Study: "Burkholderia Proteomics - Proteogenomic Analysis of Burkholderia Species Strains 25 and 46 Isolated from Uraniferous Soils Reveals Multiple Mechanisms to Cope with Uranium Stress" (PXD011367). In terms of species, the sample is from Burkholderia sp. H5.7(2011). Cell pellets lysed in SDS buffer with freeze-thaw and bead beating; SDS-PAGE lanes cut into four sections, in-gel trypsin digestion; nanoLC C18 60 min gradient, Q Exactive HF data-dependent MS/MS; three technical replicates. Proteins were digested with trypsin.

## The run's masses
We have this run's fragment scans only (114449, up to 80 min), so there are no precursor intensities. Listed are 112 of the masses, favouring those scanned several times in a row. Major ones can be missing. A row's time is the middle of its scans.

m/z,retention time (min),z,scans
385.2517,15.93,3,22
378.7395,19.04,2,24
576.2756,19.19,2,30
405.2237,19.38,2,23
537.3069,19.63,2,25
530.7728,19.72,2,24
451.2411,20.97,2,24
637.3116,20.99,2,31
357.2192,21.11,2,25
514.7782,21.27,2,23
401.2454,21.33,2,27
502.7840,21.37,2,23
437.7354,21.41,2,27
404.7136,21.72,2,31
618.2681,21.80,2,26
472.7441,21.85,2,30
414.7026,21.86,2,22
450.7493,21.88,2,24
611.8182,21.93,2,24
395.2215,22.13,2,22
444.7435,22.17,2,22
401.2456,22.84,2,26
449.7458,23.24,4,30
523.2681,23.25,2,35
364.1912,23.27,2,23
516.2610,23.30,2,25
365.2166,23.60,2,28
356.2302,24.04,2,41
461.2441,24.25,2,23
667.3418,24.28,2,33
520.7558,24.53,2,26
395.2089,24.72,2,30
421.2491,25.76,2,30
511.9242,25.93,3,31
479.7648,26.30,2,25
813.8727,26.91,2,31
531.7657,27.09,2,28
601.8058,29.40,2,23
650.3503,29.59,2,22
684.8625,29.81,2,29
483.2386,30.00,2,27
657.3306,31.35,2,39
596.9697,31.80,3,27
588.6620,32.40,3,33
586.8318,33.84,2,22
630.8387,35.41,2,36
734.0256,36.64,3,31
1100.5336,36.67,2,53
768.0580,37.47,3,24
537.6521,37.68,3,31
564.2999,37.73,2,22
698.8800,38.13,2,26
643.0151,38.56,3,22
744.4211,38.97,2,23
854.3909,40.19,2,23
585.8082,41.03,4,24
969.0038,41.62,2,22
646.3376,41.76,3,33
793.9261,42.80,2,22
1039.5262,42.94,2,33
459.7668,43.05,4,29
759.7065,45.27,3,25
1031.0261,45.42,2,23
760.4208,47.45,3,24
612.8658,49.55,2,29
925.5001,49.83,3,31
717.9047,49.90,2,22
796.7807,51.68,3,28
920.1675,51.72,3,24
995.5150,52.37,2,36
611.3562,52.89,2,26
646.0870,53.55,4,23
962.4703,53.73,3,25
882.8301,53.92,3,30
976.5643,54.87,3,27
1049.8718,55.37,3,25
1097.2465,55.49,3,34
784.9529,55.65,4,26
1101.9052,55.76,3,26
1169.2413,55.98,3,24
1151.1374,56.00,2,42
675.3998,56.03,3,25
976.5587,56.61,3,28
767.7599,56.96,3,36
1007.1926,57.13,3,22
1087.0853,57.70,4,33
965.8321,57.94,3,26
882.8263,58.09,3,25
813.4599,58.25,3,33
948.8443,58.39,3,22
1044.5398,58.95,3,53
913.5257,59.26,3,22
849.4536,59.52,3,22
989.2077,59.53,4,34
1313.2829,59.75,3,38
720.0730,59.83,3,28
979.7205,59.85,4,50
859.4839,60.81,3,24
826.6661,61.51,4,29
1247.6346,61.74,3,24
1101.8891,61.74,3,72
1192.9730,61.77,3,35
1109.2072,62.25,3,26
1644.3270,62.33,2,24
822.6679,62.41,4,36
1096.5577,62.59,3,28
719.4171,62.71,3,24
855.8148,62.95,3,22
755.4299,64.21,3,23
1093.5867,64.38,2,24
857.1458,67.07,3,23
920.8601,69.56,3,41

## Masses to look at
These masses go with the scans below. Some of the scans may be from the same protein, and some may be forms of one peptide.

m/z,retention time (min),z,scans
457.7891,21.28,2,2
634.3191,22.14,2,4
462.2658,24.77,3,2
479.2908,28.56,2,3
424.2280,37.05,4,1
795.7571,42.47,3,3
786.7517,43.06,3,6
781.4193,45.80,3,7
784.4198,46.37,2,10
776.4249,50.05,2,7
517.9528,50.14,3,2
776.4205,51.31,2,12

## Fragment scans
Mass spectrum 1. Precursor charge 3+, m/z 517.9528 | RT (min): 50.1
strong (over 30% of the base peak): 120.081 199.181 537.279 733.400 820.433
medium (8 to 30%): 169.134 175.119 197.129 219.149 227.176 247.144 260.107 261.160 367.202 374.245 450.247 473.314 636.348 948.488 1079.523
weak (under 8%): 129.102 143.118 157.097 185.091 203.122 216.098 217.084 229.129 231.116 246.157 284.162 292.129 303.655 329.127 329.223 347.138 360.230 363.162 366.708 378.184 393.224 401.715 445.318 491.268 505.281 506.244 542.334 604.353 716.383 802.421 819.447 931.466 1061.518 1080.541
Fragment annotation: 175.119 [y1]; 246.157 [y2]; 393.224 [y3]; 450.247 [y4]; 537.279 [y5]; 636.348 [y6]; 733.400 [y7]; 367.202 [y7++]; 820.433 [y8]; 948.488 [y9]; 1079.523 [y10]; 227.176 [b2]; 374.245 [b3]; 473.314 [b4]; 604.353 [b5]; 819.447 [b7]; 229.129 [y2-NH3]; 401.715 [y8-H2O++]; 931.466 [y9-NH3]; 1061.518 [y10-H2O]; 802.421 [b7-NH3]; 199.181 [a2]; 445.318 [a4]; 157.097 [internal-SP-CO]; 169.134 [internal-PV-CO]; 185.091 [internal-SP]; 197.129 [internal-PV]; 203.122 [internal-VM-CO]; 216.098 [internal-QS]; 219.149 [internal-FV-CO]; 231.116 [internal-VM]; 247.144 [internal-FV]; 260.107 [internal-MQ]; 261.160 [internal-LF]; 284.162 [internal-SPV]; 292.129 [internal-SGF]; 329.127 [internal-MQS-H2O]; 347.138 [internal-MQS]; 360.230 [internal-LFV]; 378.184 [internal-FVM]; 491.268 [internal-LFVM]; 506.244 [internal-FVMQ]; 120.081 [Imm-F]
Rank 1: LLFVMQSPVSGFAR
How sure: confident, 99%
Protein: Large ribosomal subunit protein uL10 (rplJ, A0AB74D499, Burkholderia ubonensis)

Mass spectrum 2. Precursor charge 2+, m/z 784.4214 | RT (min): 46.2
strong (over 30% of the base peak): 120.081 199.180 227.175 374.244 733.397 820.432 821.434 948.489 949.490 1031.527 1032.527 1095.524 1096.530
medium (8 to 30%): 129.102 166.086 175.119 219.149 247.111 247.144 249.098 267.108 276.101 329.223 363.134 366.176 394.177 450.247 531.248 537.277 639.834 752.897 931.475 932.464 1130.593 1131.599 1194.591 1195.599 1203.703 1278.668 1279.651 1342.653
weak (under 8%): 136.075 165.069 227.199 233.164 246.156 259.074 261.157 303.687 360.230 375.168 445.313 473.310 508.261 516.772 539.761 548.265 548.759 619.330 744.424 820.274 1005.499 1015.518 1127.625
Against scan 1, the neutral mass is about 15.99 Da heavier. The peaks in common include that scan's b4, y1, y2, y4, y5, y7, y8 and y9. Shifted by that mass: that scan's y10 to 1095.524.
Fragment annotation: 175.119 [y1]; 246.156 [y2]; 450.247 [y4]; 537.277 [y5]; 733.397 [y7]; 820.432 [y8]; 948.489 [y9]; 1095.524 [y10]; 548.265 [y10++]; 1194.591 [y11]; 227.175 [b2]; 374.244 [b3]; 473.310 [b4]; 1031.527 [y10-CH4SO]; 1130.593 [y11-CH4SO]; 199.180 [a2]; 445.313 [a4]; 219.149 [internal-FV-CO]; 233.164 [internal-LF-CO]; 247.111 [internal-VM[Oxidation]]; 247.144 [internal-FV]; 261.157 [internal-LF]; 276.101 [internal-M[Oxidation]Q]; 360.230 [internal-LFV]; 363.134 [internal-M[Oxidation]QS]; 375.168 [internal-VM[Oxidation]Q]; 394.177 [internal-FVM[Oxidation]]; 120.081 [Imm-F]; 821.434 [y8 isotope]
Rank 1: LLFVM[Oxidation]QSPVSGFAR
How sure: confident, 99%
Protein: Large ribosomal subunit protein uL10 (rplJ, A0AB74D499, Burkholderia ubonensis)

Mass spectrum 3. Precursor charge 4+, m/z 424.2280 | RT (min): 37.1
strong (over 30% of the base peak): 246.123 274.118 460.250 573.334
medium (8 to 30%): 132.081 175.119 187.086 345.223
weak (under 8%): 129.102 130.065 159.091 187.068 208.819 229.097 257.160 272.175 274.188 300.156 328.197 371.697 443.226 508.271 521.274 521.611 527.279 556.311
Fragment annotation: no assignments
Rank 1: unknown

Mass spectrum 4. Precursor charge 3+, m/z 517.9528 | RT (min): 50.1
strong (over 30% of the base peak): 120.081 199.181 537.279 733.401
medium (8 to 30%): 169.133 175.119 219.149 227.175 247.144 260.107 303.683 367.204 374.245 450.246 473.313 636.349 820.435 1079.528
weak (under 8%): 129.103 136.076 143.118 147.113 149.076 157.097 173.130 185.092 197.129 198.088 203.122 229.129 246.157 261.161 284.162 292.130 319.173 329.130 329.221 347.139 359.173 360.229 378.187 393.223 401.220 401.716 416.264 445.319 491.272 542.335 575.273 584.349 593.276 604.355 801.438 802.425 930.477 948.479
The same precursor as scan 1 and at about the same time. Recurring here: scan 1's y3, y4, y5, y6, y7, y7++, y8 and y10.
Fragment annotation: 175.119 [y1]; 246.157 [y2]; 393.223 [y3]; 450.246 [y4]; 537.279 [y5]; 636.349 [y6]; 733.401 [y7]; 367.204 [y7++]; 820.435 [y8]; 1079.528 [y10]; 227.175 [b2]; 374.245 [b3]; 473.313 [b4]; 604.355 [b5]; 229.129 [y2-NH3]; 401.716 [y8-H2O++]; 930.477 [y9-H2O]; 801.438 [b7-H2O]; 802.425 [b7-NH3]; 199.181 [a2]; 445.319 [a4]; 157.097 [internal-SP-CO]; 169.133 [internal-PV-CO]; 185.092 [internal-SP]; 197.129 [internal-PV]; 219.149 [internal-FV-CO]; 247.144 [internal-FV]; 260.107 [internal-MQ]; 261.161 [internal-LF]; 284.162 [internal-SPV]; 292.130 [internal-SGF]; 329.130 [internal-MQS-H2O]; 347.139 [internal-MQS]; 359.173 [internal-VMQ]; 360.229 [internal-LFV]; 378.187 [internal-FVM]; 491.272 [internal-LFVM]; 120.081 [Imm-F]
Rank 1: LLFVMQSPVSGFAR
How sure: confident, 99%
Protein: Large ribosomal subunit protein uL10 (rplJ, A0AB74D499, Burkholderia ubonensis)

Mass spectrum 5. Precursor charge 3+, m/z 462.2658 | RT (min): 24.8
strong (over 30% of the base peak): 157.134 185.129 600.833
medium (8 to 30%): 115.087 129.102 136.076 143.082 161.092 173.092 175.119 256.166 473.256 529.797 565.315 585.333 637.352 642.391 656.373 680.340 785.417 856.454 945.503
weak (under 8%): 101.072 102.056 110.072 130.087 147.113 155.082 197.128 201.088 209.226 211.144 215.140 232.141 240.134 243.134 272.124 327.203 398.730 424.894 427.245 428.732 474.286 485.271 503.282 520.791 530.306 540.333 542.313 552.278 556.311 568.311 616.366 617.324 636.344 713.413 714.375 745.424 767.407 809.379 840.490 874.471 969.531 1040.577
Fragment annotation: 161.092 [y2]; 617.324 [y6]; 745.424 [y7]; 874.471 [y8]; 945.503 [y9]; 473.256 [y9++]; 529.797 [y10++]; 565.315 [y11++]; 600.833 [y12++]; 185.129 [b2]; 256.166 [b3]; 327.203 [b4]; 143.082 [y2-H2O]; 272.124 [y3-H2O]; 856.454 [y8-H2O]; 428.732 [y8-H2O++]; 1040.577 [y10-H2O]; 520.791 [y10-H2O++]; 556.311 [y11-H2O++]; 157.134 [a2]; 173.092 [internal-AE-CO]; 201.088 [internal-AE]; 101.072 [Imm-Q]; 102.056 [Imm-E]
Rank 1: ALAALAEKKQAEAA
How sure: confident, 99%
Protein: Large ribosomal subunit protein uL10 (rplJ, A0AB74D499, Burkholderia ubonensis)

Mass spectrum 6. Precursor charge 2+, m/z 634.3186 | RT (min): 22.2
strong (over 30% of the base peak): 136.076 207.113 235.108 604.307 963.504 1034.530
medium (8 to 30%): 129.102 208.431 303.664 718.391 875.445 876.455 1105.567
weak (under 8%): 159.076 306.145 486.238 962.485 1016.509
Fragment annotation: no assignments
Rank 1: unassigned

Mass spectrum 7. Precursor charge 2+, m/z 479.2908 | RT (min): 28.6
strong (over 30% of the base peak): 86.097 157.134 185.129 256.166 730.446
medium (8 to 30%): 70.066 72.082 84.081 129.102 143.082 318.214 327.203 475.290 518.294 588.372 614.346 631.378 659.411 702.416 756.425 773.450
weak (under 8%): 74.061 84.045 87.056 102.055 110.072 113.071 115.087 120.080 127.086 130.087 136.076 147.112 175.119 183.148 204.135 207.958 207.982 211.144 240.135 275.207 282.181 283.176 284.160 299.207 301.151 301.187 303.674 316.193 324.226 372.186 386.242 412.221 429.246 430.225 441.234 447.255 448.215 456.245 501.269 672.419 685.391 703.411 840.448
Relative to scan 5, the neutral mass is about 427.21 Da lighter. The peaks in common include that scan's b2, b3 and b4. Moved by the same mass, divided by the ion's charge: that scan's y7 to 318.214 (y2 here), y8 to 447.255 (y3 here), y9 to 518.294 (y4 here), y10++ to 316.193 (y5++ here).
Fragment annotation: 147.112 [y1]; 318.214 [y2]; 447.255 [y3]; 518.294 [y4]; 631.378 [y5]; 316.193 [y5++]; 702.416 [y6]; 773.450 [y7]; 185.129 [b2]; 256.166 [b3]; 327.203 [b4]; 129.102 [y1-H2O]; 130.087 [y1-NH3]; 301.187 [y2-NH3]; 429.246 [y3-H2O]; 501.269 [y4-NH3]; 614.346 [y5-NH3]; 685.391 [y6-NH3]; 756.425 [y7-NH3]; 157.134 [a2]; 299.207 [a4]; 115.087 [internal-AA-CO]; 143.082 [internal-AA]; 301.151 [internal-EK[Carbamyl]]; 372.186 [internal-AEK[Carbamyl]]; 84.045 [Imm-E-H2O]; 84.081 [Imm-K-NH3]; 86.097 [Imm-L/I]; 102.055 [Imm-E]
Rank 1: ALAALAEK[Carbamyl]K
How sure: fairly confident, 90%
Protein: Large ribosomal subunit protein uL10 (rplJ, A0AB74D499, Burkholderia ubonensis)

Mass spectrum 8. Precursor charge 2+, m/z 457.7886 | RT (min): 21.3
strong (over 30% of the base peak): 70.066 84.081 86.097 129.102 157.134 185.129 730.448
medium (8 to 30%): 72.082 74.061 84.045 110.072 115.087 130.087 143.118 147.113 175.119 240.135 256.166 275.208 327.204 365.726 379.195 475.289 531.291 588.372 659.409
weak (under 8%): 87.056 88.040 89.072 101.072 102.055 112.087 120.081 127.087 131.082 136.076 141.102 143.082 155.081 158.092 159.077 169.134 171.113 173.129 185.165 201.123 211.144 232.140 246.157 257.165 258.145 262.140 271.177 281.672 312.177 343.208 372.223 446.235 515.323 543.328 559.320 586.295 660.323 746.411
Against scan 7, the neutral mass is about 43.00 Da lighter. Recurring here: scan 7's b2, b3, b4 and y1. Moved by the same mass: scan 7's y2 to 275.208, y4 to 475.289, y5 to 588.372, y6 to 659.409, y7 to 730.448.
Fragment annotation: 147.113 [y1]; 275.208 [y2]; 475.289 [y4]; 588.372 [y5]; 659.409 [y6]; 730.448 [y7]; 365.726 [y7++]; 185.129 [b2]; 256.166 [b3]; 327.204 [b4]; 129.102 [y1-H2O]; 130.087 [y1-NH3]; 157.134 [a2]; 115.087 [internal-AA-CO]; 143.082 [internal-AA]; 240.135 [internal-EK-H2O]; 258.145 [internal-EK]; 84.045 [Imm-E-H2O]; 84.081 [Imm-K-NH3]; 86.097 [Imm-L/I]; 102.055 [Imm-E]
Rank 1: ALAALAEKK
How sure: confident, 99%
Protein: Large ribosomal subunit protein uL10 (rplJ, A0AB74D499, Burkholderia ubonensis)

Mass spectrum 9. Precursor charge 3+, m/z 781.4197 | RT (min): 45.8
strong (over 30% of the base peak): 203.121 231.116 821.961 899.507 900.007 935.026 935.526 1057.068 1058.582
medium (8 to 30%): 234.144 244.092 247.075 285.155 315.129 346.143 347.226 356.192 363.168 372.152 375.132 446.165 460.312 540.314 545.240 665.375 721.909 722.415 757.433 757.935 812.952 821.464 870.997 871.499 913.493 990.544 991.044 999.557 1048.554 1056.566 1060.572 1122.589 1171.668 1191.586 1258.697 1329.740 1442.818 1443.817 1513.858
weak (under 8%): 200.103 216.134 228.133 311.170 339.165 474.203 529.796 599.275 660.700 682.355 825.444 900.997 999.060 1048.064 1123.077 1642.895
Fragment annotation: 234.144 [y2]; 347.226 [y3]; 460.312 [y4]; 1058.582 [y9]; 529.796 [y9++]; 1171.668 [y10]; 1258.697 [y11]; 1329.740 [y12]; 665.375 [y12++]; 1442.818 [y13]; 721.909 [y13++]; 1513.858 [y14]; 757.433 [y14++]; 821.464 [y15++]; 870.997 [y16++]; 899.507 [y17++]; 935.026 [y18++]; 999.060 [y19++]; 1056.566 [y20++]; 231.116 [b2]; 346.143 [b3]; 474.203 [b4]; 545.240 [b5]; 216.134 [y2-H2O]; 812.952 [y15-NH3++]; 990.544 [y19-NH3++]; 1048.064 [y20-NH3++]; 203.121 [a2]; 200.103 [internal-QA]; 228.133 [internal-VQ]; 244.092 [internal-DQ]; 247.075 [internal-MD]; 285.155 [internal-GVQ]; 315.129 [internal-DQA]; 356.192 [internal-QAGV]; 372.152 [internal-DQAG]; 375.132 [internal-MDQ]; 599.275 [internal-PSREE]; 722.415 [y13++ isotope]; 757.935 [y14++ isotope]; 821.961 [y15++ isotope]; 871.499 [y16++ isotope]; 900.007 [y17++ isotope]; 935.526 [y18++ isotope]; 991.044 [y19-NH3++ isotope]; 1443.817 [y13 isotope]
Rank 1: VMDQAGVQALASIPSREELLSK
How sure: confident, 99%
Protein: Large ribosomal subunit protein uL10 (rplJ, A0AB74D499, Burkholderia ubonensis)

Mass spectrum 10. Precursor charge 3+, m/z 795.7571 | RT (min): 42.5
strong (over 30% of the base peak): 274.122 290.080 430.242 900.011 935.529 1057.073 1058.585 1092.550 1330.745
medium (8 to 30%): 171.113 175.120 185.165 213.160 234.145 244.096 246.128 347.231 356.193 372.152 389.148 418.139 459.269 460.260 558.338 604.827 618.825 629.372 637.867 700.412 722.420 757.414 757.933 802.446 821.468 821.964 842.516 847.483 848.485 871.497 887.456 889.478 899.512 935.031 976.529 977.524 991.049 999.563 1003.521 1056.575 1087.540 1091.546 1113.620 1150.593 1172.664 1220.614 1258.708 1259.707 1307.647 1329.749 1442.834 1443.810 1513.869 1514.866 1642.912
Compared with scan 9, the neutral mass is about 43.01 Da heavier. Recurring here: scan 9's y11, y12, y13, y14, y15++, y17++, y18++ and y20++. Shifted by that mass: scan 9's b2 to 274.122, b3 to 389.148.
Fragment annotation: 234.145 [y2]; 347.231 [y3]; 1058.585 [y9]; 1258.708 [y11]; 1329.749 [y12]; 1442.834 [y13]; 1513.869 [y14]; 821.468 [y15++]; 899.512 [y17++]; 935.031 [y18++]; 1056.575 [y20++]; 274.122 [b2]; 389.148 [b3]; 246.128 [a2]; 356.193 [internal-QAGV]; 372.152 [internal-DQAG]; 1259.707 [y11 isotope]; 1330.745 [y12 isotope]; 1514.866 [y14 isotope]
Rank 1: [Carbamyl]-VMDQAGVQALASIPSREELLSK
How sure: leaning, 75%
Protein: Large ribosomal subunit protein uL10 (rplJ, A0AB74D499, Burkholderia ubonensis), if the peptide is right

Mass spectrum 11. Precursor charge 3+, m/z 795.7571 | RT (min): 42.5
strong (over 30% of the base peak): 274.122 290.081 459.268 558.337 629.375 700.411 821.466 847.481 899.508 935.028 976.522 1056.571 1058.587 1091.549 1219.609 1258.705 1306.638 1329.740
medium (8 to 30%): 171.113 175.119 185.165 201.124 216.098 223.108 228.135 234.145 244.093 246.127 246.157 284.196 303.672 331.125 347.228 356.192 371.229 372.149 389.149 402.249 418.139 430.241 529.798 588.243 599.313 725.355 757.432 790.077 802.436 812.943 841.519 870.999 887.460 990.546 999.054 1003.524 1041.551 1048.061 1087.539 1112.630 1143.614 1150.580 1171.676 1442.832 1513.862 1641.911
Fragment annotation: 234.145 [y2]; 347.228 [y3]; 1058.587 [y9]; 529.798 [y9++]; 1171.676 [y10]; 1258.705 [y11]; 1329.740 [y12]; 1442.832 [y13]; 1513.862 [y14]; 757.432 [y14++]; 1641.911 [y15]; 821.466 [y15++]; 870.999 [y16++]; 899.508 [y17++]; 935.028 [y18++]; 999.054 [y19++]; 1056.571 [y20++]; 274.122 [b2]; 389.149 [b3]; 588.243 [b5]; 1041.551 [y9-NH3]; 812.943 [y15-NH3++]; 990.546 [y19-NH3++]; 1048.061 [y20-NH3++]; 246.127 [a2]; 790.077 [precursor-NH3+++]; 201.124 [internal-SI]; 216.098 [internal-DQ-CO]; 228.135 [internal-VQ]; 244.093 [internal-DQ]; 356.192 [internal-QAGV]
Rank 1: [Carbamyl]-VMDQAGVQALASIPSREELLSK
How sure: doubtful, 35%
Protein: Large ribosomal subunit protein uL10 (rplJ, A0AB74D499, Burkholderia ubonensis), if the peptide is right

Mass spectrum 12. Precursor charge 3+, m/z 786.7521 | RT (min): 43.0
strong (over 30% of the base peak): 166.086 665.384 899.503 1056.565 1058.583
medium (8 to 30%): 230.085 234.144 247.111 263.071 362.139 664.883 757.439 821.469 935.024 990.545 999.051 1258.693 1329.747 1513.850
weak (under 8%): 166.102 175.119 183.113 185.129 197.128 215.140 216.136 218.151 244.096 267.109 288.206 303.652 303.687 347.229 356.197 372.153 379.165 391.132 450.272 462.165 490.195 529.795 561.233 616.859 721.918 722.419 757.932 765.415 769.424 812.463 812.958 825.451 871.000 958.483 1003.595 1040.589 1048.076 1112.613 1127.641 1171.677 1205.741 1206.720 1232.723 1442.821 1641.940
Compared with scan 9, the neutral mass is about 16.00 Da heavier. The peaks in common include that scan's y14, y14++, y15++, y16++, y17++, y18++, y19++ and y20++. Moved by the same mass: scan 9's b2 to 247.111, b3 to 362.139, b4 to 490.195, b5 to 561.233.
Fragment annotation: 234.144 [y2]; 347.229 [y3]; 1058.583 [y9]; 529.795 [y9++]; 1171.677 [y10]; 1258.693 [y11]; 1329.747 [y12]; 665.384 [y12++]; 1442.821 [y13]; 721.918 [y13++]; 1513.850 [y14]; 757.439 [y14++]; 1641.940 [y15]; 821.469 [y15++]; 871.000 [y16++]; 899.503 [y17++]; 935.024 [y18++]; 999.051 [y19++]; 1056.565 [y20++]; 247.111 [b2]; 362.139 [b3]; 490.195 [b4]; 561.233 [b5]; 216.136 [y2-H2O]; 1040.589 [y9-H2O]; 812.463 [y15-H2O++]; 812.958 [y15-NH3++]; 990.545 [y19-NH3++]; 1048.076 [y20-NH3++]; 183.113 [b2-CH4SO]; 765.415 [precursor-CH4SO+++]; 185.129 [internal-AL]; 263.071 [internal-M[Oxidation]D]; 372.153 [internal-DQAG]; 462.165 [internal-M[Oxidation]DQA]; 722.419 [y13++ isotope]
Rank 1: VM[Oxidation]DQAGVQALASIPSREELLSK
How sure: confident, 99%
Protein: Large ribosomal subunit protein uL10 (rplJ, A0AB74D499, Burkholderia ubonensis)

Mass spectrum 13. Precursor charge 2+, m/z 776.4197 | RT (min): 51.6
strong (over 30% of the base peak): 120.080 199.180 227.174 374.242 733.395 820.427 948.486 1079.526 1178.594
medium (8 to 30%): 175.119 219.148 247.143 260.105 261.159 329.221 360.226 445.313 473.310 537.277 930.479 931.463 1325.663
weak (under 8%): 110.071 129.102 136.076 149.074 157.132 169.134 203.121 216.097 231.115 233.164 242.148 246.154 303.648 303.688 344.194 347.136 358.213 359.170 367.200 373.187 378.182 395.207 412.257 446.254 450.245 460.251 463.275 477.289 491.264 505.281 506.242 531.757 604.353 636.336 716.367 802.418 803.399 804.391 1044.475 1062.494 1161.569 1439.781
Same neutral mass as scan 1, at another charge. The peaks in common include scan 1's y2, y4, y5, y7, y7++, y8, y9 and y10.
Fragment annotation: 175.119 [y1]; 246.154 [y2]; 450.245 [y4]; 537.277 [y5]; 733.395 [y7]; 367.200 [y7++]; 820.427 [y8]; 948.486 [y9]; 1079.526 [y10]; 1178.594 [y11]; 1325.663 [y12]; 227.174 [b2]; 374.242 [b3]; 473.310 [b4]; 604.353 [b5]; 716.367 [y7-NH3]; 803.399 [y8-NH3]; 930.479 [y9-H2O]; 931.463 [y9-NH3]; 1062.494 [y10-NH3]; 531.757 [y10-NH3++]; 1161.569 [y11-NH3]; 802.418 [b7-NH3]; 199.180 [a2]; 445.313 [a4]; 203.121 [internal-VM-CO]; 216.097 [internal-QS]; 219.148 [internal-FV-CO]; 231.115 [internal-VM]; 233.164 [internal-LF-CO]; 247.143 [internal-FV]; 260.105 [internal-MQ]; 261.159 [internal-LF]; 347.136 [internal-MQS]; 360.226 [internal-LFV]; 378.182 [internal-FVM]; 491.264 [internal-LFVM]; 506.242 [internal-FVMQ]; 120.080 [Imm-F]
Rank 1: LLFVMQSPVSGFAR
How sure: confident, 99%
Protein: Large ribosomal subunit protein uL10 (rplJ, A0AB74D499, Burkholderia ubonensis)

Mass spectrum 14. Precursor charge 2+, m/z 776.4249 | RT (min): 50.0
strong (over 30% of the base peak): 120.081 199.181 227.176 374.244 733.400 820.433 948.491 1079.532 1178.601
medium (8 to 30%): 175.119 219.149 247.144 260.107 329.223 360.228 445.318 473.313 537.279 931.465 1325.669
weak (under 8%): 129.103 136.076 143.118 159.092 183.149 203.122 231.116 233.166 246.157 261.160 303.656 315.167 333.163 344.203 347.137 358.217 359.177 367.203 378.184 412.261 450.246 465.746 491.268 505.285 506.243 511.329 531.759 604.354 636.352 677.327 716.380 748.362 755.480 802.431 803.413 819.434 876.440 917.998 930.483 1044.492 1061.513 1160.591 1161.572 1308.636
Same neutral mass as scan 1, in a different charge state and at about the same time. The peaks in common include that scan's y4, y5, y6, y7, y7++, y8, y9 and y10.
Fragment annotation: 175.119 [y1]; 246.157 [y2]; 450.246 [y4]; 537.279 [y5]; 636.352 [y6]; 733.400 [y7]; 367.203 [y7++]; 820.433 [y8]; 948.491 [y9]; 1079.532 [y10]; 1178.601 [y11]; 1325.669 [y12]; 227.176 [b2]; 374.244 [b3]; 473.313 [b4]; 604.354 [b5]; 716.380 [y7-NH3]; 803.413 [y8-NH3]; 930.483 [y9-H2O]; 931.465 [y9-NH3]; 465.746 [y9-H2O++]; 1061.513 [y10-H2O]; 531.759 [y10-NH3++]; 1160.591 [y11-H2O]; 1161.572 [y11-NH3]; 1308.636 [y12-NH3]; 199.181 [a2]; 445.318 [a4]; 203.122 [internal-VM-CO]; 219.149 [internal-FV-CO]; 231.116 [internal-VM]; 233.166 [internal-LF-CO]; 247.144 [internal-FV]; 260.107 [internal-MQ]; 261.160 [internal-LF]; 347.137 [internal-MQS]; 359.177 [internal-VMQ]; 360.228 [internal-LFV]; 378.184 [internal-FVM]; 491.268 [internal-LFVM]; 506.243 [internal-FVMQ]; 120.081 [Imm-F]
Rank 1: LLFVMQSPVSGFAR
How sure: confident, 99%
Protein: Large ribosomal subunit protein uL10 (rplJ, A0AB74D499, Burkholderia ubonensis)

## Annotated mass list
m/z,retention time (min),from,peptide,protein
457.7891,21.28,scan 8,ALAALAEKK,rplJ
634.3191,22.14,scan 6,unassigned,-
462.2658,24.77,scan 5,ALAALAEKKQAEAA,rplJ
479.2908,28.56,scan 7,ALAALAEK[Carbamyl]K,rplJ
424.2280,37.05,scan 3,unassigned,-
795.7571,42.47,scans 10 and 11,[Carbamyl]-VMDQAGVQALASIPSREELLSK (uncertain),"rplJ, if the peptide is right"
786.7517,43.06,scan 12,VM[Oxidation]DQAGVQALASIPSREELLSK,rplJ
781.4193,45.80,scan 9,VMDQAGVQALASIPSREELLSK,rplJ
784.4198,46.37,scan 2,LLFVM[Oxidation]QSPVSGFAR,rplJ
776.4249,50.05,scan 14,LLFVMQSPVSGFAR,rplJ
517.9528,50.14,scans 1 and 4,LLFVMQSPVSGFAR,rplJ
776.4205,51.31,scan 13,LLFVMQSPVSGFAR,rplJ

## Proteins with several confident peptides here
- Scans 1, 2, 4, 5, 7, 8, 9, 12, 13 and 14: 4 peptides of Large ribosomal subunit protein uL10 (rplJ, A0AB74D499, Burkholderia ubonensis). These scans cover residues 116-165 of its 165 residues. Scans 10 and 11 may belong here too.